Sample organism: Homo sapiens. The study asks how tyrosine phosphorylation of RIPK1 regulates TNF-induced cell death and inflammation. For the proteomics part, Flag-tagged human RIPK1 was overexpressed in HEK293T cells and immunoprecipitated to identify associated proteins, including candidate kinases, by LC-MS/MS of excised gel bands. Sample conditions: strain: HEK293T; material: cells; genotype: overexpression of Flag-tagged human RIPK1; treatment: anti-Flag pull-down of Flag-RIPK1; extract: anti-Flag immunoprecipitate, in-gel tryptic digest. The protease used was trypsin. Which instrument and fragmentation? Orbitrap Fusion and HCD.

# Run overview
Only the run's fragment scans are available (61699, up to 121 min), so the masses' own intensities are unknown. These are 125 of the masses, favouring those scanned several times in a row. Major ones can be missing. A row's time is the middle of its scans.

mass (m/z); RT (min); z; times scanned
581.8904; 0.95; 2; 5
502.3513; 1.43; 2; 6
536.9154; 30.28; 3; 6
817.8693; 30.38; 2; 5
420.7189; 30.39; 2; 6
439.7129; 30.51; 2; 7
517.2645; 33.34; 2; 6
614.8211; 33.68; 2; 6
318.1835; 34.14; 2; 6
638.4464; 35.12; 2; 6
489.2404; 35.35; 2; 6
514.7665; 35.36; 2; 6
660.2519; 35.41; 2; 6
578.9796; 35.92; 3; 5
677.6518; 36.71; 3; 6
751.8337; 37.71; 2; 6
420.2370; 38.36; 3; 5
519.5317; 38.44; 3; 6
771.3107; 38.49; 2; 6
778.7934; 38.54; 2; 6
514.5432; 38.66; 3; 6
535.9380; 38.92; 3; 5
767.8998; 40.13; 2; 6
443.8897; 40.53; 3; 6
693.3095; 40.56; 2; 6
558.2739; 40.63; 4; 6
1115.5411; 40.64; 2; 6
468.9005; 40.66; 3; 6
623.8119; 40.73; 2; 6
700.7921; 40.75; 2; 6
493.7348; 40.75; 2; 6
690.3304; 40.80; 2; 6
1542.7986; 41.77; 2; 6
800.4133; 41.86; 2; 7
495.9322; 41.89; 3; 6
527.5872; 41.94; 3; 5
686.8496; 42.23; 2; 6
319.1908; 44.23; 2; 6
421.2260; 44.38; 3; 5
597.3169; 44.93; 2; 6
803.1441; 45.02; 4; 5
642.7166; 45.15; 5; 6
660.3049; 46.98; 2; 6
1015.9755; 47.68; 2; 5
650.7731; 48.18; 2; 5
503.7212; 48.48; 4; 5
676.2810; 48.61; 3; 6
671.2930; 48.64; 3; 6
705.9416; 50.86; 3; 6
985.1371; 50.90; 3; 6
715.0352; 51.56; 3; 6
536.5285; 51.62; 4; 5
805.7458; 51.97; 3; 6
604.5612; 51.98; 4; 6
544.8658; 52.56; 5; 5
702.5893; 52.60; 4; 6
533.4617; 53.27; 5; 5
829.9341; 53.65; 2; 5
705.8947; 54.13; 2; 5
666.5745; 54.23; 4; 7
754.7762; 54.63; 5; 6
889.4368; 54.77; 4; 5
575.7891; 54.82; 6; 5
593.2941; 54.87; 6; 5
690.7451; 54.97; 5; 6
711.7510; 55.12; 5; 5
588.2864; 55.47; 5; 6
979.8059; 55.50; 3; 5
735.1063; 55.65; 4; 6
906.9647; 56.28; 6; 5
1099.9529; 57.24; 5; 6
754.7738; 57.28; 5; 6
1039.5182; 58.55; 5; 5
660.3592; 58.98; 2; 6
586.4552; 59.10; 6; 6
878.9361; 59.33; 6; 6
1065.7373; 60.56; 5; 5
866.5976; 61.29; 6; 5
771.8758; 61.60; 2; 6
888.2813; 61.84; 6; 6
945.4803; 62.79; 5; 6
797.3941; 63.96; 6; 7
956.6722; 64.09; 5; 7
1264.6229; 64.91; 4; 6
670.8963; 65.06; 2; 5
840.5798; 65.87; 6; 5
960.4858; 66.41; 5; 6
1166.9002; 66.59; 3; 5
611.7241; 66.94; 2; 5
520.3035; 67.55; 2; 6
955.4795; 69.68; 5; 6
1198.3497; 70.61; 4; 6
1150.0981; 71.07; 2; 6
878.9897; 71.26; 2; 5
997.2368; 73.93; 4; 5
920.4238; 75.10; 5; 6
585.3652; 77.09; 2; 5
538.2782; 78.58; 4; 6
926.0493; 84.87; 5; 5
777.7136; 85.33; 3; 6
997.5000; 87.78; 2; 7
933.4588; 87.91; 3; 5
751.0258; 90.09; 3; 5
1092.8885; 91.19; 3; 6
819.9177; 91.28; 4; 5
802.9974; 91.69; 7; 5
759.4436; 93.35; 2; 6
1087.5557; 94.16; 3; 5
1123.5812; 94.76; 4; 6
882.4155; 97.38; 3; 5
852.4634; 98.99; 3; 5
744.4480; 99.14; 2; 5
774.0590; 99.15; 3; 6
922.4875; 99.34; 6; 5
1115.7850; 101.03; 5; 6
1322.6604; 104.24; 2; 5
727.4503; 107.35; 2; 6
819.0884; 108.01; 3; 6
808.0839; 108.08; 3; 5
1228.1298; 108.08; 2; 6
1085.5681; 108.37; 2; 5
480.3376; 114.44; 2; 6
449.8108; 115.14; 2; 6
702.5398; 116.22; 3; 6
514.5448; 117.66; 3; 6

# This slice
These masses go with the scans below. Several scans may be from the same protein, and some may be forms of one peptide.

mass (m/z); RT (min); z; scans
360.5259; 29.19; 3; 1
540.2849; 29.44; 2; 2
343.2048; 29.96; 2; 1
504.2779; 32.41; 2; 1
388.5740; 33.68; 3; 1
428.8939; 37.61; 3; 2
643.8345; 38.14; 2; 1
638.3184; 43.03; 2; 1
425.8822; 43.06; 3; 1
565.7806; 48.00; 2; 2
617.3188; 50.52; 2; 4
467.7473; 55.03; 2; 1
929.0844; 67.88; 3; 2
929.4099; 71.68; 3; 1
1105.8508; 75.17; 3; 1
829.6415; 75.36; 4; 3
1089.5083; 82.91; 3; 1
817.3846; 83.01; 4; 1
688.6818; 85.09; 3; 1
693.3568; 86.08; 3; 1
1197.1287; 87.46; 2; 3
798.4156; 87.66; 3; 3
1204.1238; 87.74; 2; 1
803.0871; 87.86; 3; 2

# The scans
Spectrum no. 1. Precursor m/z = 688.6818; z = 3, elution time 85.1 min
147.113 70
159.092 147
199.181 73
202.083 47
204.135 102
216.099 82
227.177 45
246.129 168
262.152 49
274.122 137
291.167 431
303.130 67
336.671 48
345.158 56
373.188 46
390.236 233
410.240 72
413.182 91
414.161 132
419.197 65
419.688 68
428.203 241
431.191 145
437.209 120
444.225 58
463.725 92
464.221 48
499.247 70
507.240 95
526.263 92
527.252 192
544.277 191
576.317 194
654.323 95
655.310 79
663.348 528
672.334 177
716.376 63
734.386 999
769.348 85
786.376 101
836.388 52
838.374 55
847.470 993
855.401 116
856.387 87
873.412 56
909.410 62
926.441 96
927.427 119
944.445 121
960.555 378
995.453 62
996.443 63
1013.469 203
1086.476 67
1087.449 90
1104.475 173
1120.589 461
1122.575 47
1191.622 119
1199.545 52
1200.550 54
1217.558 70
Proposed peptide: QSSQIQNSAC(cam)ILASWVSGK (0.99)
From: E3 ubiquitin-protein ligase TRIM65 (TRIM65, Q6PJ69)
Fragment annotation:
- 734.39: y7
- 847.47: y8
- 663.35: y6
- 1120.59: y10
- 291.17: y3
- 960.56: y9
- 390.24: y4
- 576.32: y5
- 527.25: b5-NH3
- 544.28: b5
- 672.33: b6
- 1104.48: b10
- 246.13: int(C(cam)I-CO)
- 159.09: W immonium
- 431.19: b4
- 274.12: int(C(cam)I)
- 414.16: b4-NH3
- 944.45: b9
- 927.43: b9-NH3
- 1191.62: y11
- 855.40: b8-H2O
- 204.14: y2
- 786.38: b7
- 926.44: b9-H2O
- 654.32: b6-H2O
- 526.26: b5-H2O
- 413.18: b4-H2O
- 1087.45: b10-NH3
- 856.39: b8-NH3
- 769.35: b7-NH3
- 216.10: b2
- 655.31: b6-NH3
- 199.18: int(IL-CO)
- 147.11: y1
- 1217.56: b11
- 1086.48: b10-H2O
- 303.13: b3
- 716.38: y7-H2O
- 444.23: int(ASWV)
- 873.41: b8
- 345.16: int(AC(cam)I)
- 1200.55: b11-H2O isotope
- 1199.55: b11-H2O
- 202.08: int(NS)
- 373.19: int(SWV)
- 227.18: int(IL)

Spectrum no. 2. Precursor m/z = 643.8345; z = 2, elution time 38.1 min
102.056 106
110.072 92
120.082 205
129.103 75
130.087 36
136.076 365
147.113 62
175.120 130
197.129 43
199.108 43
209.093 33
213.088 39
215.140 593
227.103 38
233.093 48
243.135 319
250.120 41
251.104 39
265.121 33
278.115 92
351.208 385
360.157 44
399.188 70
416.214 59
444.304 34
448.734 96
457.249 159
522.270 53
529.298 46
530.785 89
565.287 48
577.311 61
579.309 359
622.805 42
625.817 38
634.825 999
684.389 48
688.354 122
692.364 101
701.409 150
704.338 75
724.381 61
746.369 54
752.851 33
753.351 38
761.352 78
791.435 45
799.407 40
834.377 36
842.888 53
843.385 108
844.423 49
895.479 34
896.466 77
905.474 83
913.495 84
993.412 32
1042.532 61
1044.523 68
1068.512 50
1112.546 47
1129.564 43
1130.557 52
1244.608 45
Proposed peptide: EPFPDGAELRR (0.99)
From: E3 ubiquitin-protein ligase TRIM65 (TRIM65, Q6PJ69)
Fragment annotation:
- 634.83: precursor-H2O 2+
- 215.14: int(EL-CO)
- 351.21: y6 2+
- 579.31: y10 2+
- 243.14: int(EL)
- 120.08: F immonium
- 457.25: y8 2+
- 701.41: y6
- 175.12: y1
- 102.06: a1
- 448.73: y8-NH3 2+
- 530.79: y9 2+
- 913.50: y8
- 896.47: y8-NH3
- 1042.53: y9-H2O
- 522.27: y9-NH3 2+
- 684.39: y6-NH3
- 1112.55: b10
- 360.16: int(FPD)
- 199.11: a2
- 799.41: y7-NH3
- 213.09: int(PD)
- 227.10: b2
- 444.30: y3
- 895.48: y8-H2O
- 209.09: b2-H2O

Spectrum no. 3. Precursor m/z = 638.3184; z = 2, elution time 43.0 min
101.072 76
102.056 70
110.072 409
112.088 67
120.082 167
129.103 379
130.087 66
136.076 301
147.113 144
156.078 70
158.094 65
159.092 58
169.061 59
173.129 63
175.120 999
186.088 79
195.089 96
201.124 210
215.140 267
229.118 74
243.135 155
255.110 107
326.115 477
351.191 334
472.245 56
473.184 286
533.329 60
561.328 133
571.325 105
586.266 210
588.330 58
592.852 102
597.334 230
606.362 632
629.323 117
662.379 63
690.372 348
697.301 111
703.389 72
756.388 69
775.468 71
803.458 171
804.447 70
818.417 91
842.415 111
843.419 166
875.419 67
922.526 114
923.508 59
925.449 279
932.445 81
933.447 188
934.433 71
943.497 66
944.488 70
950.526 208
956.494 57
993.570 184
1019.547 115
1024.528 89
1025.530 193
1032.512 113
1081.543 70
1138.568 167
Proposed peptide: HGRPLELFC(triox)R (0.90)
From: E3 ubiquitin-protein ligase TRIM65 (TRIM65, Q6PJ69)
Fragment annotation:
- 175.12: y1
- 326.12: y2
- 110.07: H immonium
- 690.37: b6
- 351.19: b3
- 473.18: y3
- 925.45: y7
- 215.14: int(LE-CO)
- 586.27: y4
- 950.53: b8
- 803.46: b7
- 120.08: F immonium
- 1138.57: y9
- 243.14: int(LE)
- 561.33: b5
- 922.53: a8
- 697.30: y5-H2O
- 195.09: b2
- 1081.54: y8
- 102.06: E immonium
- 112.09: R-NH3 immonium
- 158.09: y1-NH3
- 662.38: a6
- 533.33: a5

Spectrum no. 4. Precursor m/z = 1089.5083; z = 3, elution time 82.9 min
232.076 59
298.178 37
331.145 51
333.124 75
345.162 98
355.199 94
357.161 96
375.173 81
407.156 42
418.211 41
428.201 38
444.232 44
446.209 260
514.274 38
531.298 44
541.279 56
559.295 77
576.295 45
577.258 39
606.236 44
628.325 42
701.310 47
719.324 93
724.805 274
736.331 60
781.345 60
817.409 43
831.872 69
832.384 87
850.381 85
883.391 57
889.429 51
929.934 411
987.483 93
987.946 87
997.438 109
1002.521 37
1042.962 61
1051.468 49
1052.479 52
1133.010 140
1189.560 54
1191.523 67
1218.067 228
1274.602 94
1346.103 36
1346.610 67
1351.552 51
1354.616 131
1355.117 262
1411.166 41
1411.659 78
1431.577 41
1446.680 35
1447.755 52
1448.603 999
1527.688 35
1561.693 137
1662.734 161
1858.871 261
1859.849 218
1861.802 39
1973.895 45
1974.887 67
Proposed peptide: LTC(cam)AIC(cam)LGLYQDPVTLPC(cam)GHNFC(cam)GAC(cam)IR (0.99)
From: E3 ubiquitin-protein ligase TRIM65 (TRIM65, Q6PJ69)
Fragment annotation:
- 1448.60: y12
- 929.93: y16 2+
- 724.81: y12 2+
- 1355.12: y23 2+ isotope
- 1858.87: y16
- 446.21: b4
- 1218.07: y21 2+
- 1662.73: y14
- 1133.01: y19 2+
- 1561.69: y13
- 1354.62: y23 2+
- 997.44: y8
- 345.16: int(C(cam)AI)
- 357.16: b3-H2O
- 1274.60: y22 2+
- 719.32: b6
- 375.17: b3
- 1411.66: y24 2+ isotope
- 559.30: b5
- 333.12: int(TC(cam)A)
- 831.87: y14 2+
- 1346.61: b23 2+ isotope
- 1974.89: y17 isotope
- 1191.52: y10
- 1042.96: y18-NH3 2+
- 736.33: y6
- 781.35: y13 2+
- 232.08: int(C(cam)A)
- 883.39: y7
- 541.28: b5-H2O
- 1189.56: y20 2+
- 1351.55: y11
- 889.43: b8
- 331.15: int(C(cam)LG)
- 1051.47: y18 2+
- 701.31: b6-H2O
- 576.30: y5
- 1973.90: y17
- 531.30: a5
- 444.23: int(IC(cam)LG)
- 407.16: int(YQD)
- 418.21: a4
- 1411.17: y24 2+
- 1431.58: y12-NH3
- 428.20: b4-H2O
- 1002.52: b9
- 298.18: int(PVT)
- 1346.10: b23 2+
- 1446.68: y25 2+

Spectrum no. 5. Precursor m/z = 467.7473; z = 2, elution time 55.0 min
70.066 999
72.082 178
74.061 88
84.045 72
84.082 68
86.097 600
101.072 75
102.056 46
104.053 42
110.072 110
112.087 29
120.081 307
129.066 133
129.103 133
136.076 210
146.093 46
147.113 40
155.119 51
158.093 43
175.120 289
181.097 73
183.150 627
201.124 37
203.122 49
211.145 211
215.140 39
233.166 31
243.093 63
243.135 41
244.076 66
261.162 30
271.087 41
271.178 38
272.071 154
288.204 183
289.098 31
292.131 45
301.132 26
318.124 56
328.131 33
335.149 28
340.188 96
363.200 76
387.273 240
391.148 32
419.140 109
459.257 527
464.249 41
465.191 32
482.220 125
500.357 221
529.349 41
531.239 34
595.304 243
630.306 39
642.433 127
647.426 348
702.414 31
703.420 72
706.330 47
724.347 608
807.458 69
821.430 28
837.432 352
Proposed peptide: PLELFC(cam)R (0.99)
From: E3 ubiquitin-protein ligase TRIM65 (TRIM65, Q6PJ69)
Fragment annotation:
- 70.07: P immonium
- 183.15: a2
- 724.35: y5
- 86.10: L/I immonium
- 837.43: y6
- 120.08: F immonium
- 175.12: y1
- 595.30: y4
- 211.15: b2
- 482.22: y3
- 340.19: b3
- 84.05: E-H2O immonium
- 318.12: y2-NH3
- 706.33: y5-H2O
- 102.06: E immonium
- 158.09: y1-NH3
- 243.14: int(LE)
- 215.14: int(LE-CO)
- 465.19: y3-NH3
- 233.17: int(LF-CO)
- 261.16: int(LF)
- 112.09: R-NH3 immonium
- 335.15: y2

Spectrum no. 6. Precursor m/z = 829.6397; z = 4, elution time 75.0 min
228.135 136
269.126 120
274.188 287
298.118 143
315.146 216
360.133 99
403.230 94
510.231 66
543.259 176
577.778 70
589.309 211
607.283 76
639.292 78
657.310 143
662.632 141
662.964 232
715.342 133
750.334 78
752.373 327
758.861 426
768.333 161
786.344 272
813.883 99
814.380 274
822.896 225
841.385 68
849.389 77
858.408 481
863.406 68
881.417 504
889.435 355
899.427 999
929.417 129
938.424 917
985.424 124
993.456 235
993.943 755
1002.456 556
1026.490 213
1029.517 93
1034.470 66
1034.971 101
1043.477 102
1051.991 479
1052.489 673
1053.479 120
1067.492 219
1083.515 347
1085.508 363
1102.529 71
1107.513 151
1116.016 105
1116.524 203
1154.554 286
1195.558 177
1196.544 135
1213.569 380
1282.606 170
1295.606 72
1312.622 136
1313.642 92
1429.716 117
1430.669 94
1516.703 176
Proposed peptide: GPGGPGSFELWQVQC(cam)AQSFQAGHHYWEVR (0.95)
From: E3 ubiquitin-protein ligase TRIM65 (TRIM65, Q6PJ69)
Fragment annotation:
- 899.43: b10
- 938.42: y15 2+
- 993.94: y16-NH3 2+
- 1052.49: y17 2+ isotope
- 1002.46: y16 2+
- 881.42: b10-H2O
- 858.41: y14 2+
- 1051.99: y17 2+
- 758.86: y12 2+
- 1213.57: b12
- 1085.51: b11
- 889.44: y6
- 1083.52: y8
- 752.37: y5
- 274.19: y2
- 1154.55: y9
- 814.38: y13-NH3 2+
- 786.34: b9
- 993.46: y16-H2O 2+
- 822.90: y13 2+
- 1067.49: b11-H2O
- 315.15: int(WQ)
- 1026.49: y7
- 589.31: y4
- 1116.52: y18 2+ isotope
- 1195.56: b12-H2O
- 1516.70: y12
- 1282.61: y10
- 768.33: b9-H2O
- 1107.51: y18-NH3 2+
- 657.31: b8
- 1312.62: b13
- 228.14: int(QV)
- 1196.54: b12-NH3
- 715.34: y11 2+
- 929.42: y15-H2O 2+
- 269.13: b4
- 1116.02: y18 2+
- 1043.48: y17-NH3 2+
- 360.13: int(QC(cam)A)
- 813.88: y13-H2O 2+
- 403.23: y3
- 639.29: b8-H2O
- 1295.61: b13-NH3
- 577.78: y9 2+
- 510.23: b7

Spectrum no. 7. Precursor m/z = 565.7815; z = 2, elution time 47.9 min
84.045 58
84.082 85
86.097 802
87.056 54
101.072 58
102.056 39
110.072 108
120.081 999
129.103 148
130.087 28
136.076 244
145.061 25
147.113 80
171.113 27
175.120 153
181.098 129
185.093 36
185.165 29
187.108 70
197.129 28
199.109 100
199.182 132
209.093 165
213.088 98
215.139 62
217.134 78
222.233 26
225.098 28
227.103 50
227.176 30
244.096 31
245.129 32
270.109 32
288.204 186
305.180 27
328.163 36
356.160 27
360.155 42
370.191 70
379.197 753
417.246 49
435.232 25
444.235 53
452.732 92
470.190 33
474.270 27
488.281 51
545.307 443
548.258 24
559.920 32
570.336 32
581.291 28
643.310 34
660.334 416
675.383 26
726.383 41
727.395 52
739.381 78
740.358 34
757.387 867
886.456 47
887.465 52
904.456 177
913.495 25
Relative to scan 2, the neutral mass is about 156.11 Da lighter. Shared peaks include scan 2's b2 and y1. Moved by the same mass, divided by the ion's charge: scan 2's y3 to 288.20 (y2 here), y6 to 545.31 (y5 here), y8 to 757.39 (y7 here), y8 2+ to 379.20 (y7 2+ here), y9 2+ to 452.73 (y8 2+ here).
Proposed peptide: EPFPDGAELR (0.99)
From: E3 ubiquitin-protein ligase TRIM65 (TRIM65, Q6PJ69)
Fragment annotation:
- 120.08: F immonium
- 757.39: y7
- 86.10: L/I immonium
- 379.20: y7 2+
- 545.31: y5
- 660.33: y6
- 288.20: y2
- 904.46: y8
- 209.09: b2-H2O
- 175.12: y1
- 199.11: a2
- 213.09: int(PD)
- 452.73: y8 2+
- 739.38: y7-H2O
- 217.13: int(PF-CO)
- 370.19: y7-H2O 2+
- 84.05: E-H2O immonium
- 488.28: y4
- 227.10: b2
- 417.25: y3
- 360.16: int(FPD)
- 102.06: a1
- 185.09: int(PD-CO)
- 643.31: y6-NH3
- 740.36: y7-NH3
- 470.19: int(PDGAE)
- 245.13: int(PF)
- 270.11: int(PDG)
- 244.10: int(DGA)
- 356.16: b3-H2O

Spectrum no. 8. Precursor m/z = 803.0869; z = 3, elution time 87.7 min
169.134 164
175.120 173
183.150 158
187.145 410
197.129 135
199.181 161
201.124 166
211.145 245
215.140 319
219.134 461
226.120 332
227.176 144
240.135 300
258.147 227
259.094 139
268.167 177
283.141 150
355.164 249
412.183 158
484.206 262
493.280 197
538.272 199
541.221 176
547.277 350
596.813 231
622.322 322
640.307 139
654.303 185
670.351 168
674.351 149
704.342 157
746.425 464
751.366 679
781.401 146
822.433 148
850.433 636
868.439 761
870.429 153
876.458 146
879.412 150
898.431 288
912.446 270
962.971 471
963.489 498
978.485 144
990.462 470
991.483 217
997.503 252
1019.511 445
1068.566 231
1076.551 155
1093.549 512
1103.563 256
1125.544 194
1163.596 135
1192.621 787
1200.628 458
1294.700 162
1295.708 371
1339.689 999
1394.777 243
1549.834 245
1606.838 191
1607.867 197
Proposed peptide: TLTLC(pam)HQPGAVFPLGPQEEVLS (0.35)
From: E3 ubiquitin-protein ligase TRIM65 (TRIM65, Q6PJ69), if the peptide is right
Fragment annotation:
- 1339.69: b12
- 1192.62: b11
- 868.44: b7
- 850.43: b7-H2O
- 1093.55: b10
- 219.13: y2
- 187.15: a2
- 547.28: b10 2+
- 226.12: int(PGA)
- 622.32: int(PLGPQE)
- 215.14: b2
- 484.21: int(PQEE)
- 355.16: int(PQE)
- 1549.83: b14
- 596.81: b11 2+
- 1068.57: y10
- 538.27: b10-H2O 2+
- 493.28: int(PLGPQ)
- 1606.84: b15
- 268.17: int(PLG)
- 670.35: b12 2+
- 201.12: y2-H2O
- 412.18: int(GPQE)
- 704.34: y6
- 283.14: int(QPG)
- 197.13: b2-H2O

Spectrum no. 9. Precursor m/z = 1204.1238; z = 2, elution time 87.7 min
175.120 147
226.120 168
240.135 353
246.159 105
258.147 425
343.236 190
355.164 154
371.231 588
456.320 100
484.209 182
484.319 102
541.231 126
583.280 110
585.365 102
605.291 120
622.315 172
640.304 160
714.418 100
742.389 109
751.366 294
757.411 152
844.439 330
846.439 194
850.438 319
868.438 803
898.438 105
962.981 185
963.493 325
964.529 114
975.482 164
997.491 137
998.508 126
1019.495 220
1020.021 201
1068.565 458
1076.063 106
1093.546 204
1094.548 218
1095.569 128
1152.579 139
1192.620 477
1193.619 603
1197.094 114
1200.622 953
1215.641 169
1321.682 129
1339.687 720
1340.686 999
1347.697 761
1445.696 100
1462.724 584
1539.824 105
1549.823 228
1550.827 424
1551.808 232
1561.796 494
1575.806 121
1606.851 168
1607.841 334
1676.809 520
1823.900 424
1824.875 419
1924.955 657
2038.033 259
Proposed peptide: TLTLC(pam)HQPGAVFPLGPQEEVLS (0.35)
From: E3 ubiquitin-protein ligase TRIM65 (TRIM65, Q6PJ69), if the peptide is right
Fragment annotation:
- 1340.69: b12 isotope
- 868.44: b7
- 1339.69: b12
- 1193.62: b11 isotope
- 1192.62: b11
- 1068.57: y10
- 1550.83: b14 isotope
- 850.44: b7-H2O
- 1549.82: b14
- 1094.55: b10 isotope
- 1093.55: b10
- 484.21: int(PQEE)
- 1215.64: y11
- 226.12: int(PGA)
- 1606.85: b15
- 355.16: int(PQE)
- 1321.68: b12-H2O
- 1539.82: y15

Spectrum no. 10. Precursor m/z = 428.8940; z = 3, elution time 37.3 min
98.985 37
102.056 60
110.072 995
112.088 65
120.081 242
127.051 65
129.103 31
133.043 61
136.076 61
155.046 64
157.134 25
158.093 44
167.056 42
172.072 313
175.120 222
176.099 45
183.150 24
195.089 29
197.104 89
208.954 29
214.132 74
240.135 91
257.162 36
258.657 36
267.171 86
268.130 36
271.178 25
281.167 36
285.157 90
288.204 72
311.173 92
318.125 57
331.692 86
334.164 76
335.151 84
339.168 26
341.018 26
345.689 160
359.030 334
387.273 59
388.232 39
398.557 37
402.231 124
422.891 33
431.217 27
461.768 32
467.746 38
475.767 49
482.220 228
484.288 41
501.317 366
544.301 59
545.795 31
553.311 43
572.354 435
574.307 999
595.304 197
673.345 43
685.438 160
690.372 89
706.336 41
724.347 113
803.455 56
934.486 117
Relative to scan 3, the neutral mass is about 9.04 Da heavier. Recurring here: scan 3's b2, b6, b7 and y1. Moved by the same mass: scan 3's y2 to 335.15, y3 to 482.22, y4 to 595.30, y7 to 934.49.
Proposed peptide: HGRPLELFC(cam)R (0.99)
From: E3 ubiquitin-protein ligase TRIM65 (TRIM65, Q6PJ69)
Fragment annotation:
- 574.31: y9 2+
- 110.07: H immonium
- 120.08: F immonium
- 482.22: y3
- 175.12: y1
- 595.30: y4
- 345.69: b6 2+
- 402.23: b7 2+
- 934.49: y7
- 724.35: y5
- 690.37: b6
- 335.15: y2
- 334.16: b3-NH3
- 214.13: int(GR)
- 112.09: R-NH3 immonium
- 133.04: C(cam) immonium
- 102.06: E immonium
- 544.30: b5-NH3
- 318.13: y2-NH3
- 803.46: b7
- 475.77: b8 2+
- 176.10: b3 2+
- 158.09: y1-NH3
- 673.35: b6-NH3
- 706.34: y5-H2O
- 467.75: y7 2+
- 281.17: b5 2+
- 422.89: precursor-H2O 3+
- 545.80: y8 2+
- 195.09: b2
- 431.22: b4-NH3
Apparently also in the isolation window: GNLANVIR [z=2] - b2 172.07, b3 285.16, y2 288.20, y3 387.27, y4 501.32, y5 572.35, y6 685.44

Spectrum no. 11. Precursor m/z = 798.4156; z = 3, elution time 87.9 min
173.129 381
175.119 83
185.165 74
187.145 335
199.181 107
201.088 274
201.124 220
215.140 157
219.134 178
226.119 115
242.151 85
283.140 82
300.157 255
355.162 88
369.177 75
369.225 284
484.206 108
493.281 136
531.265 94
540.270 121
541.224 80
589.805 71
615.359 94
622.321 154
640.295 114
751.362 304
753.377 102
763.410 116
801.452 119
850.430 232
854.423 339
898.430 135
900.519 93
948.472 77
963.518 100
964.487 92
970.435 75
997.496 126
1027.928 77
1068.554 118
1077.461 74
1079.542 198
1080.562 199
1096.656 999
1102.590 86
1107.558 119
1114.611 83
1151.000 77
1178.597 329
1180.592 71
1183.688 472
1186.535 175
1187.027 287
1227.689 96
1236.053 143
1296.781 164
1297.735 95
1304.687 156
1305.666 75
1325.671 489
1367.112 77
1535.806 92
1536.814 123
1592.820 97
Proposed peptide: TLTLC(cam)HQPGAVFPLGPQEEVLS (0.90)
From: E3 ubiquitin-protein ligase TRIM65 (TRIM65, Q6PJ69)
Fragment annotation:
- 1325.67: b12
- 854.42: b7
- 187.15: a2
- 1178.60: b11
- 201.12: y2-H2O
- 1079.54: b10
- 219.13: y2
- 215.14: b2
- 622.32: int(PLGPQE)
- 493.28: int(PLGPQ)
- 1536.81: b14 isotope
- 540.27: b10 2+
- 1068.55: y10
- 226.12: int(PGA)
- 484.21: int(PQEE)
- 1592.82: b15
- 531.27: b10-H2O 2+
- 1535.81: b14
- 355.16: int(PQE)
- 283.14: int(QPG)
- 589.81: b11 2+

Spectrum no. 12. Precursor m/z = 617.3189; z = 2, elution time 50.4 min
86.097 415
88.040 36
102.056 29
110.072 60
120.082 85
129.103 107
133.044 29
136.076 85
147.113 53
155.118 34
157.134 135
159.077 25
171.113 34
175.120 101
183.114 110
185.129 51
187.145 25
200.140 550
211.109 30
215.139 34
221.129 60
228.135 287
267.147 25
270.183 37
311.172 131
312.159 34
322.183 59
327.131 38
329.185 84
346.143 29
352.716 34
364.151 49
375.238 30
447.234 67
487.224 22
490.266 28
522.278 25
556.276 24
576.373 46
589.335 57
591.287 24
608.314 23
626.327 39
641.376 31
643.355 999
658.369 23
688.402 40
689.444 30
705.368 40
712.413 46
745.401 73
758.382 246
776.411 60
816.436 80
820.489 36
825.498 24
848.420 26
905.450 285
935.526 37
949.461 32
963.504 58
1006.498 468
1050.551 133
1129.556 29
Proposed peptide: NLTFDPVSANR (0.99)
From: E3 ubiquitin-protein ligase TRIM65 (TRIM65, Q6PJ69)
Fragment annotation:
- 643.36: y6
- 200.14: a2
- 1006.50: y9
- 86.10: L/I immonium
- 228.14: b2
- 905.45: y8
- 758.38: y7
- 311.17: b3-H2O
- 175.12: y1
- 120.08: F immonium
- 329.19: b3
- 447.23: y4
- 322.18: y6 2+
- 364.15: int(TFD)
- 626.33: y6-NH3
- 88.04: D immonium
- 312.16: b3-NH3
- 215.14: int(LT)
- 211.11: b2-NH3
- 346.14: int(TFD-H2O)
- 159.08: int(SA)
- 187.15: int(LT-CO)
- 591.29: b5
- 608.31: precursor-H2O 2+

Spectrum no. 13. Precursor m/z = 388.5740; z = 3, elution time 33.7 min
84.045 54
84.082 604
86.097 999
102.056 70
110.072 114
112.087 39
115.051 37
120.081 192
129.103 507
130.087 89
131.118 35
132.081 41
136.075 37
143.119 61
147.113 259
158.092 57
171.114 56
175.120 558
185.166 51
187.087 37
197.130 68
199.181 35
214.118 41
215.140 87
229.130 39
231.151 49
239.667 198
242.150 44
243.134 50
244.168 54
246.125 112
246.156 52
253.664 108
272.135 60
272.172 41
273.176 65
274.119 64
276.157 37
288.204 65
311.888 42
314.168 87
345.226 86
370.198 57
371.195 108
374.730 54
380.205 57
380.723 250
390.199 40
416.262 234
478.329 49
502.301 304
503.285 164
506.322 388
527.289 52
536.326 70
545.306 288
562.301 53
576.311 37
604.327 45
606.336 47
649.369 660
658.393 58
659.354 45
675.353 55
Proposed peptide: LRVHLEAVAR (0.99)
From: E3 ubiquitin-protein ligase TRIM65 (TRIM65, Q6PJ69)
Fragment annotation:
- 86.10: L/I immonium
- 175.12: y1
- 506.32: b4
- 545.31: y5
- 416.26: y4
- 110.07: H immonium
- 253.66: b4 2+
- 371.20: int(EAVA)
- 345.23: y3
- 102.06: E immonium
- 658.39: y6
- 158.09: y1-NH3
- 374.73: b6 2+
- 84.05: E-H2O immonium
- 246.16: y2
- 527.29: y5-H2O
- 478.33: a4
- 242.15: int(AVA)
- 112.09: R-NH3 immonium
- 229.13: y2-NH3

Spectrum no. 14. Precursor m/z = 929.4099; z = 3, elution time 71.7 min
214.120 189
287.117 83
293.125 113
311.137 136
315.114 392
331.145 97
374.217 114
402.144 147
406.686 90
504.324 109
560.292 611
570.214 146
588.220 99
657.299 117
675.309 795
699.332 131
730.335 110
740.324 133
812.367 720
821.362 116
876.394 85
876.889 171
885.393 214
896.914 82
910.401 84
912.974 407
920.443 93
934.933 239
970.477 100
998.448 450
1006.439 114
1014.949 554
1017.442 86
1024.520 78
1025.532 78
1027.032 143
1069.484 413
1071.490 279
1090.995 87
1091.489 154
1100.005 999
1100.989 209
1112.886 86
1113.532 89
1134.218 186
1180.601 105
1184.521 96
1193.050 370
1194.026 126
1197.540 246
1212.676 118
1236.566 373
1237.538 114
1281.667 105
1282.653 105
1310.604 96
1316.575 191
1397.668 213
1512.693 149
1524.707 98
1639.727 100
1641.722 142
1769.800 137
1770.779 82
Proposed peptide: GPC(cam)SWGLC(cam)VQEDSLQAWHN(deam)GEAQR (0.95)
From: E3 ubiquitin-protein ligase TRIM65 (TRIM65, Q6PJ69)
Fragment annotation:
- 1100.01: y19 2+
- 675.31: y6
- 812.37: y7
- 1014.95: y17 2+
- 998.45: y8
- 1069.48: y9
- 315.11: b3
- 1236.57: y21 2+
- 1193.05: y20 2+
- 1071.49: y18 2+
- 1197.54: y10
- 934.93: y16 2+
- 885.39: y15 2+
- 1397.67: y12
- 1316.58: y22 2+
- 876.89: y15-NH3 2+
- 1091.49: y19-NH3 2+
- 1512.69: y13
- 402.14: b4
- 570.21: b5-H2O
- 1641.72: y14
- 1769.80: y15
- 740.32: b7-H2O
- 699.33: y12 2+
- 657.30: y6-H2O
- 821.36: y14 2+
- 1006.44: y17-NH3 2+
- 374.22: y3
- 588.22: b5
- 331.15: int(GLC(cam))
- 1184.52: y20-NH3 2+
- 1310.60: y11
- 406.69: y7 2+
- 1091.00: y19-H2O 2+
- 1017.44: b9
- 876.39: y15-H2O 2+
- 910.40: y23 3+
- 287.12: a3
- 1770.78: b16-H2O

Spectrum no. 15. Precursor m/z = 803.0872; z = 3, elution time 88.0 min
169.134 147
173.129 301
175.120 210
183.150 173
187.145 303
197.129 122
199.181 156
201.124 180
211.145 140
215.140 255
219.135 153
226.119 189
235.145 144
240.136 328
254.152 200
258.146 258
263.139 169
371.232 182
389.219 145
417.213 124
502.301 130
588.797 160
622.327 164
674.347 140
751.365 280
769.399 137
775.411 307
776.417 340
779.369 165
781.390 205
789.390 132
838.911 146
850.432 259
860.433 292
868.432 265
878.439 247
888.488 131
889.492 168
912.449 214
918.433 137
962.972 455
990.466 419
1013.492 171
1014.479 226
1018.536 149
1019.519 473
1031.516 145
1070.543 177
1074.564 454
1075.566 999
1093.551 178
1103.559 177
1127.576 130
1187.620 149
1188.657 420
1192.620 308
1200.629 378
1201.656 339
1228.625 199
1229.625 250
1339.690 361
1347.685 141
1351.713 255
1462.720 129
Proposed peptide: TLTLC(pam)HQPGAVFPLGPQEEVLS (0.35)
From: E3 ubiquitin-protein ligase TRIM65 (TRIM65, Q6PJ69), if the peptide is right
Fragment annotation:
- 1339.69: b12
- 1192.62: b11
- 775.41: b14 2+
- 187.15: a2
- 868.43: b7
- 850.43: b7-H2O
- 215.14: b2
- 201.12: y2-H2O
- 1093.55: b10
- 219.14: y2
- 769.40: y21 3+
- 197.13: b2-H2O

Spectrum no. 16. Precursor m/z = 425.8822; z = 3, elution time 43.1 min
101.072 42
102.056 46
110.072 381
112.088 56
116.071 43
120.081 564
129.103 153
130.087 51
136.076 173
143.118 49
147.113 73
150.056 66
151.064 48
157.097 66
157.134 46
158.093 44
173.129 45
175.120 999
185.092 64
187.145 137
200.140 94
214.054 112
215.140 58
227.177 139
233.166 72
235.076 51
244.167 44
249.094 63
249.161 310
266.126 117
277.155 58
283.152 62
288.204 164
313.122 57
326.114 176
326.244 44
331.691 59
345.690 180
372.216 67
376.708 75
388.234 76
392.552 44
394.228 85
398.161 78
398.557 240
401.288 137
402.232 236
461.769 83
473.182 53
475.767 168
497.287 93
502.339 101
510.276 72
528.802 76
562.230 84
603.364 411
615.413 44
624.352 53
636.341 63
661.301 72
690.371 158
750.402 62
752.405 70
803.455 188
Proposed peptide: HGRPLELFC(triox)R (0.40)
From: E3 ubiquitin-protein ligase TRIM65 (TRIM65, Q6PJ69), if the peptide is right
Fragment annotation:
- 175.12: y1
- 120.08: F immonium
- 110.07: H immonium
- 402.23: b7 2+
- 803.46: b7
- 345.69: b6 2+
- 326.11: y2
- 475.77: b8 2+
- 690.37: b6
- 112.09: R-NH3 immonium
- 473.18: y3
- 102.06: E immonium
- 158.09: y1-NH3

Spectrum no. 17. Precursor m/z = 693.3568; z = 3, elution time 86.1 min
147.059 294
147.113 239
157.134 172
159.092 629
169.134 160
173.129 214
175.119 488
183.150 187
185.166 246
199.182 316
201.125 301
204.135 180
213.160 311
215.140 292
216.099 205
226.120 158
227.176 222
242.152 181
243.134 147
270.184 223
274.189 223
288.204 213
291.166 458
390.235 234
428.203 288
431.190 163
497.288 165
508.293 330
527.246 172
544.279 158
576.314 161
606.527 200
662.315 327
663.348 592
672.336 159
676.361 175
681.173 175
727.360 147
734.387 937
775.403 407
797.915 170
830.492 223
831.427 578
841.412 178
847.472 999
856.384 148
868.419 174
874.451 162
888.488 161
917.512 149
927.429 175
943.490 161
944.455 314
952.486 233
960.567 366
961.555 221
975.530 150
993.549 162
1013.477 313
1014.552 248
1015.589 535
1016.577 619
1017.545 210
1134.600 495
Compared with scan 1, the neutral mass is about 14.03 Da heavier. Recurring here: scan 1's y2, y3, y4, y5, y6, y7, y8 and y9. Moved by the same mass: scan 1's y10 to 1134.60.
Proposed peptide: QSSQIQNSAC(pam)ILASWVSGK (0.75)
From: E3 ubiquitin-protein ligase TRIM65 (TRIM65, Q6PJ69), if the peptide is right
Fragment annotation:
- 847.47: y8
- 734.39: y7
- 159.09: W immonium
- 663.35: y6
- 1134.60: y10
- 291.17: y3
- 960.57: y9
- 944.46: b9
- 147.11: y1
- 390.24: y4
- 216.10: b2
- 204.14: y2
- 927.43: b9-NH3
- 527.25: b5-NH3
- 431.19: b4
- 576.31: y5
- 672.34: b6
- 544.28: b5
- 856.38: b8-NH3

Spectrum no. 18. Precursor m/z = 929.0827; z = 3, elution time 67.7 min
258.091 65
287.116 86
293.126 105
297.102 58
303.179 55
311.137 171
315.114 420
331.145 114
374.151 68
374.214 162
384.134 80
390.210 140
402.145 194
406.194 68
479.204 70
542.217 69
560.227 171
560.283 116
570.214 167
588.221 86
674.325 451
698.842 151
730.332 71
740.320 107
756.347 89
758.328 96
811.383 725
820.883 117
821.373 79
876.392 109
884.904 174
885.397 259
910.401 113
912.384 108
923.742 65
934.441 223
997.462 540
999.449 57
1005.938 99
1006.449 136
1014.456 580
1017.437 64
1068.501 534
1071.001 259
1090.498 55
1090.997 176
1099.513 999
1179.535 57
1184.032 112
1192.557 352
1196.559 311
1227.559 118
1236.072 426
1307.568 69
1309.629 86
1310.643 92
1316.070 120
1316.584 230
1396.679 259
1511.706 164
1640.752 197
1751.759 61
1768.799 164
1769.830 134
Compared with scan 14, this peptide measures about 0.98 Da lighter. The peaks in common include scan 14's b3, b4, b5, b9 and y3. Shifted by that mass, divided by the ion's charge: scan 14's y6 to 674.33, y7 to 811.38, y7 2+ to 406.19, y8 to 997.46, y9 to 1068.50.
Proposed peptide: GPC(cam)SWGLC(cam)VQEDSLQAWHNGEAQR (0.99)
From: E3 ubiquitin-protein ligase TRIM65 (TRIM65, Q6PJ69)
Fragment annotation:
- 1099.51: y19 2+
- 811.38: y7
- 1014.46: y17 2+
- 997.46: y8
- 1068.50: y9
- 674.33: y6
- 1236.07: y21 2+
- 315.11: b3
- 1192.56: y20 2+
- 1196.56: y10
- 1071.00: y18 2+
- 1396.68: y12
- 934.44: y16 2+
- 1640.75: y14
- 402.15: b4
- 1091.00: y19-NH3 2+
- 884.90: y15 2+
- 560.23: a5
- 570.21: b5-H2O
- 1768.80: y15
- 1511.71: y13
- 374.21: y3
- 698.84: y12 2+
- 1316.07: y22 2+
- 1227.56: y21-NH3 2+
- 820.88: y14 2+
- 560.28: y5
- 331.15: int(GLC(cam))
- 1184.03: y20-NH3 2+
- 876.39: y15-NH3 2+
- 740.32: b7-H2O
- 1005.94: y17-NH3 2+
- 758.33: b7
- 1310.64: y11 isotope
- 756.35: y13 2+
- 588.22: b5
- 287.12: a3
- 1309.63: y11
- 384.13: b4-H2O
- 730.33: a7
- 1307.57: y22-NH3 2+
- 374.15: a4
- 406.19: y7 2+
- 258.09: int(PC(cam))
- 1017.44: b9
- 1751.76: y15-NH3
- 297.10: b3-H2O
- 1179.54: y10-NH3
- 303.18: y2
- 1090.50: y19-H2O 2+

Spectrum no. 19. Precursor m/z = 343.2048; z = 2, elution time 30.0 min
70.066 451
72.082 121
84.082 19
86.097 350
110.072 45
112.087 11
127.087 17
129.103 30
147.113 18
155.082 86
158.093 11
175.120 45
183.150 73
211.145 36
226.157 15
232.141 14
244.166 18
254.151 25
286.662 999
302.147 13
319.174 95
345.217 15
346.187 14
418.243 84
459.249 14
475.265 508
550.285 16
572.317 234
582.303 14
Proposed peptide: LPGVSGR (0.99)
From: E3 ubiquitin-protein ligase TRIM65 (TRIM65, Q6PJ69)
Fragment annotation:
- 286.66: y6 2+
- 475.27: y5
- 70.07: P immonium
- 86.10: L/I immonium
- 572.32: y6
- 72.08: V immonium
- 319.17: y3
- 155.08: int(PG)
- 418.24: y4
- 183.15: a2
- 175.12: y1
- 211.15: b2
- 254.15: int(PGV)
- 127.09: int(PG-CO)
- 232.14: y2
- 302.15: y3-NH3
- 158.09: y1-NH3
- 112.09: R-NH3 immonium

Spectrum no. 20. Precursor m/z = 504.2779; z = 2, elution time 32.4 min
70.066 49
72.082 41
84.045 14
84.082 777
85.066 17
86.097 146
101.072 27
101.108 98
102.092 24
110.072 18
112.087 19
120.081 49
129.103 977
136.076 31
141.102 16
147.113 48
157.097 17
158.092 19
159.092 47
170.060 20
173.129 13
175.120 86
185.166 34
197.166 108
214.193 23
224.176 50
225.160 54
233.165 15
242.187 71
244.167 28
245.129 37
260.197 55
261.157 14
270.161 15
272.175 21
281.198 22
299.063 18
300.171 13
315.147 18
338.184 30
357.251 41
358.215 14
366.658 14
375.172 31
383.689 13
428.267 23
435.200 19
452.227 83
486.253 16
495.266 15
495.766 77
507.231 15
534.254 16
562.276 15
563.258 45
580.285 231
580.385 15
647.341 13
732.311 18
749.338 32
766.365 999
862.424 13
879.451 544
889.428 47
Proposed peptide: KLWQNYR (0.99)
From: E3 ubiquitin-protein ligase TRIM65 (TRIM65, Q6PJ69)
Fragment annotation:
- 766.37: y5
- 84.08: K-NH3 immonium
- 879.45: y6
- 580.29: y4
- 86.10: L/I immonium
- 101.11: a1
- 175.12: y1
- 452.23: y3
- 495.77: precursor-NH3 2+
- 242.19: b2
- 225.16: b2-NH3
- 224.18: b2-H2O
- 159.09: W immonium
- 563.26: y4-NH3
- 749.34: y5-NH3
- 136.08: Y immonium
- 375.17: y5-NH3 2+
- 338.18: y2
- 101.07: Q immonium
- 214.19: a2
- 428.27: b3
- 272.18: int(LW-CO)
- 158.09: y1-NH3
- 435.20: y3-NH3
- 112.09: R-NH3 immonium
- 315.15: int(WQ)
- 562.28: y4-H2O
- 84.05: Q-NH3 immonium
- 862.42: y6-NH3
- 300.17: int(LW)
- 383.69: y5 2+

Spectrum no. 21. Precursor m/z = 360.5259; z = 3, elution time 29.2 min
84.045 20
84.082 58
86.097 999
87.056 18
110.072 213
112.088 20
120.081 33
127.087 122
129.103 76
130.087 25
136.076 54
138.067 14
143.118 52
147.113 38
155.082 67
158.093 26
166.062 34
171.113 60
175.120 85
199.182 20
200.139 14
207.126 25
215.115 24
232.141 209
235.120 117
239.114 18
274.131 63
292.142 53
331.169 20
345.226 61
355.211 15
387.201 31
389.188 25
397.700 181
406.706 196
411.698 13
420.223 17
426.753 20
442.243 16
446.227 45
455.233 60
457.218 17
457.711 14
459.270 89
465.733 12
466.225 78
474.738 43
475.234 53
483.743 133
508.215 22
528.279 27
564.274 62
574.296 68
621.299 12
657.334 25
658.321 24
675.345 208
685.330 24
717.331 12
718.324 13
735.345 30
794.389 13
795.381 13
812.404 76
Proposed peptide: LGPHTDNIGR (0.99)
From: E3 ubiquitin-protein ligase TRIM65 (TRIM65, Q6PJ69)
Fragment annotation:
- 86.10: L/I immonium
- 110.07: H immonium
- 232.14: y2
- 675.35: y6
- 406.71: y7 2+
- 397.70: y7-H2O 2+
- 483.74: y9 2+
- 127.09: int(GP-CO)
- 235.12: int(PH)
- 459.27: y4
- 175.12: y1
- 812.40: y7
- 574.30: y5
- 155.08: int(GP)
- 345.23: y3
- 171.11: b2
- 455.23: y8 2+
- 475.23: y9-NH3 2+
- 292.14: int(GPH)
- 143.12: a2
- 446.23: y8-H2O 2+
- 474.74: y9-H2O 2+
- 735.35: b7
- 158.09: y1-NH3
- 657.33: y6-H2O
- 207.13: int(PH-CO)
- 215.12: y2-NH3
- 658.32: y6-NH3
- 112.09: R-NH3 immonium
- 87.06: N immonium
- 239.11: int(HT)
- 442.24: y4-NH3
- 795.38: y7-NH3
- 718.32: b7-NH3
- 794.39: y7-H2O
- 717.33: b7-H2O
- 621.30: b6

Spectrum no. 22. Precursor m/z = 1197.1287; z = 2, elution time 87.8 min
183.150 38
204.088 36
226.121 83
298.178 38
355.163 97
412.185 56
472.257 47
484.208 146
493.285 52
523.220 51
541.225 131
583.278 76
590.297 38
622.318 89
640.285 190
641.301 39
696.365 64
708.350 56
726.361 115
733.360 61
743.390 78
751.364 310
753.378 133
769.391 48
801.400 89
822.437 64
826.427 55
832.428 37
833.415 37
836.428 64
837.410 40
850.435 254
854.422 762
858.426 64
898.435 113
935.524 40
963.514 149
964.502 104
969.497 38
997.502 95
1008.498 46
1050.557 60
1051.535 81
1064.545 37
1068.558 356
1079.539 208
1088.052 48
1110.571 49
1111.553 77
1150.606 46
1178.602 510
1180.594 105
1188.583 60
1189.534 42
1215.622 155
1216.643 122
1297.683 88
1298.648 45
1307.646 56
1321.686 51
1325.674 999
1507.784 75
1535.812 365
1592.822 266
The same neutral mass as scan 11, in a different charge state and at about the same time. Recurring here: that scan's b7, b10, b11, b12, b14, b15 and y10.
Proposed peptide: TLTLC(cam)HQPGAVFPLGPQEEVLS (0.90)
From: E3 ubiquitin-protein ligase TRIM65 (TRIM65, Q6PJ69)
Fragment annotation:
- 1325.67: b12
- 854.42: b7
- 1178.60: b11
- 1535.81: b14
- 1068.56: y10
- 1592.82: b15
- 1079.54: b10
- 1215.62: y11
- 484.21: int(PQEE)
- 726.36: b6
- 355.16: int(PQE)
- 801.40: y7
- 622.32: int(PLGPQE)
- 1297.68: y12-NH3
- 226.12: int(QP)
- 1051.54: y10-NH3
- 583.28: int(PQEEV)
- 836.43: b16-H2O 2+
- 858.43: y8
- 1050.56: y10-H2O
- 412.19: int(GPQE)
- 1307.65: b12-H2O
- 708.35: b6-H2O
- 826.43: a7
- 1088.05: b20 2+
- 472.26: int(PGAVF)
- 1008.50: b9
- 1150.61: a11
- 298.18: b3-H2O

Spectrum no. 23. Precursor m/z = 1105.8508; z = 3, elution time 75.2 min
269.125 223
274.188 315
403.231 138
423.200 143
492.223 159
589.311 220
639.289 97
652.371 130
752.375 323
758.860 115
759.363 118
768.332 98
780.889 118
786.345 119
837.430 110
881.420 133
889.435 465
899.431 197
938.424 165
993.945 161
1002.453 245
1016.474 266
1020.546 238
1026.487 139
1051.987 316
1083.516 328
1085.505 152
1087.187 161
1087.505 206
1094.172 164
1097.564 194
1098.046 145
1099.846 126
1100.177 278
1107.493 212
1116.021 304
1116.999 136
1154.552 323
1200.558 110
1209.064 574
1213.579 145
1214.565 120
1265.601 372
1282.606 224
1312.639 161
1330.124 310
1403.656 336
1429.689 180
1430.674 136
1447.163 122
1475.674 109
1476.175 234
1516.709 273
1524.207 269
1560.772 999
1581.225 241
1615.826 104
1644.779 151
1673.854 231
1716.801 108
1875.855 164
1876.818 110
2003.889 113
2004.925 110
Same neutral mass as scan 6, in a different charge state and at about the same time. Shared peaks include scan 6's y9, y10, y12, y12 2+, y15 2+, y16 2+, y17 2+ and y18 2+.
Proposed peptide: GPGGPGSFELWQVQC(cam)AQSFQAGHHYWEVR (0.99)
From: E3 ubiquitin-protein ligase TRIM65 (TRIM65, Q6PJ69)
Fragment annotation:
- 1209.06: y19 2+
- 889.44: y6
- 1265.60: y20 2+
- 1403.66: y22 2+
- 1083.52: y8
- 1154.55: y9
- 752.38: y5
- 1051.99: y17 2+
- 274.19: y2
- 1330.12: y21 2+
- 1116.02: y18 2+
- 1100.18: precursor-NH3 3+
- 1516.71: y12
- 1524.21: y25 2+
- 1002.45: y16 2+
- 1581.23: y27 2+
- 1476.18: y24 2+ isotope
- 1282.61: y10
- 269.13: b4
- 589.31: y4
- 1107.49: y18-NH3 2+
- 899.43: b10
- 1429.69: y11
- 938.42: y15 2+
- 1875.86: y15
- 1312.64: b13
- 993.95: y16-NH3 2+
- 492.22: b7-H2O
- 1085.51: b11
- 1644.78: y13
- 1213.58: b12
- 423.20: b6
- 1026.49: y7
- 403.23: y3
- 881.42: b10-H2O
- 1099.85: precursor-H2O 3+
- 1447.16: y23 2+
- 786.35: b9
- 759.36: y12 2+ isotope
- 758.86: y12 2+
- 2003.89: y16
- 1475.67: y24 2+
- 768.33: b9-H2O
- 639.29: b8-H2O

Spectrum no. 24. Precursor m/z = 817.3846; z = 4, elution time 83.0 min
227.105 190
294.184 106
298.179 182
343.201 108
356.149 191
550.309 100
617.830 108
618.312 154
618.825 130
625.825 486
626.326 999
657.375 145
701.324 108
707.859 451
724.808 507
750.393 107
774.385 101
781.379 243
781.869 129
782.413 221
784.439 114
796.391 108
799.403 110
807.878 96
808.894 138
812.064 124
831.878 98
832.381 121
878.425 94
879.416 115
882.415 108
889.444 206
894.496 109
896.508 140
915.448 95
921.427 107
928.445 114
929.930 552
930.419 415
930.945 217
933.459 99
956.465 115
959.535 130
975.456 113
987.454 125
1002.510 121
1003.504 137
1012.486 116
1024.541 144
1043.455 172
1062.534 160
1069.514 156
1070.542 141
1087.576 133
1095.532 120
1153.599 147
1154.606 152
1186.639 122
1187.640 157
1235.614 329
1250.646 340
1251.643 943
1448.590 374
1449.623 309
Same neutral mass as scan 4, in a different charge state and at about the same time. Recurring here: scan 4's b8, b9, y12, y12 2+, y14 2+ and y16 2+.
Proposed peptide: LTC(cam)AIC(cam)LGLYQDPVTLPC(cam)GHNFC(cam)GAC(cam)IR (0.90)
From: E3 ubiquitin-protein ligase TRIM65 (TRIM65, Q6PJ69)
Fragment annotation:
- 929.93: y16 2+
- 724.81: y12 2+
- 1448.59: y12
- 889.44: b8
- 987.45: y17 2+
- 832.38: y14 2+ isotope
- 1002.51: b9
- 701.32: y18 3+
- 921.43: y16-NH3 2+
- 831.88: y14 2+

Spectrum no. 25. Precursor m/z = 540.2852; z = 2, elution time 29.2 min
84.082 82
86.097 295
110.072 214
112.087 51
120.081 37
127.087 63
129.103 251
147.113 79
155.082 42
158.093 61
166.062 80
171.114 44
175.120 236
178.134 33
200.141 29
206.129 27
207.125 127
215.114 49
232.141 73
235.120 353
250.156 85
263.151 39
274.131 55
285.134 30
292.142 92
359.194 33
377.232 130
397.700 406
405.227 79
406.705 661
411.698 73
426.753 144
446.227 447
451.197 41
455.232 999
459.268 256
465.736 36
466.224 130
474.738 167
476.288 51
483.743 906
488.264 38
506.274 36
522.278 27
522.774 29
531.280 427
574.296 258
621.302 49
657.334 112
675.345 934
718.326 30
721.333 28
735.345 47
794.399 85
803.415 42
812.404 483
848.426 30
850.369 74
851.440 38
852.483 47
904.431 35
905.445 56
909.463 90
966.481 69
Same neutral mass as scan 21, in a different charge state and at about the same time. The peaks in common include that scan's y2, y4, y5, y6, y7, y7 2+, y8 2+ and y9 2+.
Proposed peptide: LGPHTDNIGR (0.99)
From: E3 ubiquitin-protein ligase TRIM65 (TRIM65, Q6PJ69)
Fragment annotation:
- 455.23: y8 2+
- 675.35: y6
- 483.74: y9 2+
- 406.71: y7 2+
- 812.40: y7
- 446.23: y8-H2O 2+
- 531.28: precursor-H2O 2+
- 397.70: y7-H2O 2+
- 235.12: int(PH)
- 86.10: L/I immonium
- 574.30: y5
- 459.27: y4
- 175.12: y1
- 110.07: H immonium
- 474.74: y9-H2O 2+
- 377.23: a4
- 207.13: int(PH-CO)
- 657.33: y6-H2O
- 292.14: int(GPH)
- 909.46: y8
- 794.40: y7-H2O
- 250.16: b3-H2O
- 405.23: b4
- 232.14: y2
- 966.48: y9
- 127.09: int(GP-CO)
- 158.09: y1-NH3
- 905.45: b9
- 112.09: R-NH3 immonium
- 621.30: b6
- 215.11: y2-NH3
- 735.35: b7
- 171.11: b2
- 155.08: int(GP)
- 451.20: int(PHTD)
- 488.26: b5-H2O
- 506.27: b5
- 848.43: b8

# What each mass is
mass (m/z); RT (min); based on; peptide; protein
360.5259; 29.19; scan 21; LGPHTDNIGR; TRIM65
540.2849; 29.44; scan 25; LGPHTDNIGR; TRIM65
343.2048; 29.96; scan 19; LPGVSGR; TRIM65
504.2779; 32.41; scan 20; KLWQNYR; TRIM65
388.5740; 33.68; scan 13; LRVHLEAVAR; TRIM65
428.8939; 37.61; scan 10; HGRPLELFC(cam)R; TRIM65
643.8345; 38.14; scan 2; EPFPDGAELRR; TRIM65
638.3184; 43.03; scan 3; HGRPLELFC(triox)R; TRIM65
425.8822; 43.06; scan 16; HGRPLELFC(triox)R (only a guess); TRIM65, if the peptide is right
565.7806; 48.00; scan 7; EPFPDGAELR; TRIM65
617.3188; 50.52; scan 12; NLTFDPVSANR; TRIM65
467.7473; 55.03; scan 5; PLELFC(cam)R; TRIM65
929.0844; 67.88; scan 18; GPC(cam)SWGLC(cam)VQEDSLQAWHNGEAQR; TRIM65
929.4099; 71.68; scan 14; GPC(cam)SWGLC(cam)VQEDSLQAWHN(deam)GEAQR; TRIM65
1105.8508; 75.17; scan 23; GPGGPGSFELWQVQC(cam)AQSFQAGHHYWEVR; TRIM65
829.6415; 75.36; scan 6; GPGGPGSFELWQVQC(cam)AQSFQAGHHYWEVR; TRIM65
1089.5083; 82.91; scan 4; LTC(cam)AIC(cam)LGLYQDPVTLPC(cam)GHNFC(cam)GAC(cam)IR; TRIM65
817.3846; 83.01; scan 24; LTC(cam)AIC(cam)LGLYQDPVTLPC(cam)GHNFC(cam)GAC(cam)IR; TRIM65
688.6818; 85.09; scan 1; QSSQIQNSAC(cam)ILASWVSGK; TRIM65
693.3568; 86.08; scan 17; QSSQIQNSAC(pam)ILASWVSGK (uncertain); TRIM65, if the peptide is right
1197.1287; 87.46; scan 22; TLTLC(cam)HQPGAVFPLGPQEEVLS; TRIM65
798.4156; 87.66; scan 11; TLTLC(cam)HQPGAVFPLGPQEEVLS; TRIM65
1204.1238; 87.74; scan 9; TLTLC(pam)HQPGAVFPLGPQEEVLS (only a guess); TRIM65, if the peptide is right
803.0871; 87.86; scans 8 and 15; TLTLC(pam)HQPGAVFPLGPQEEVLS (only a guess); TRIM65, if the peptide is right

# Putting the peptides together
- Scans 1, 2, 3, 4, 5, 6, 7, 10, 11, 12, 13, 14, 18, 19, 20, 21, 22, 23, 24 and 25: 14 peptides of E3 ubiquitin-protein ligase TRIM65 (TRIM65, Q6PJ69). These scans cover residues 10-37, 52-62, 98-107, 165-183, 220-229, 325-342, 361-389, 409-449 and 496-517 of its 517 residues. Scans 8, 9, 15, 16 and 17 may belong here too.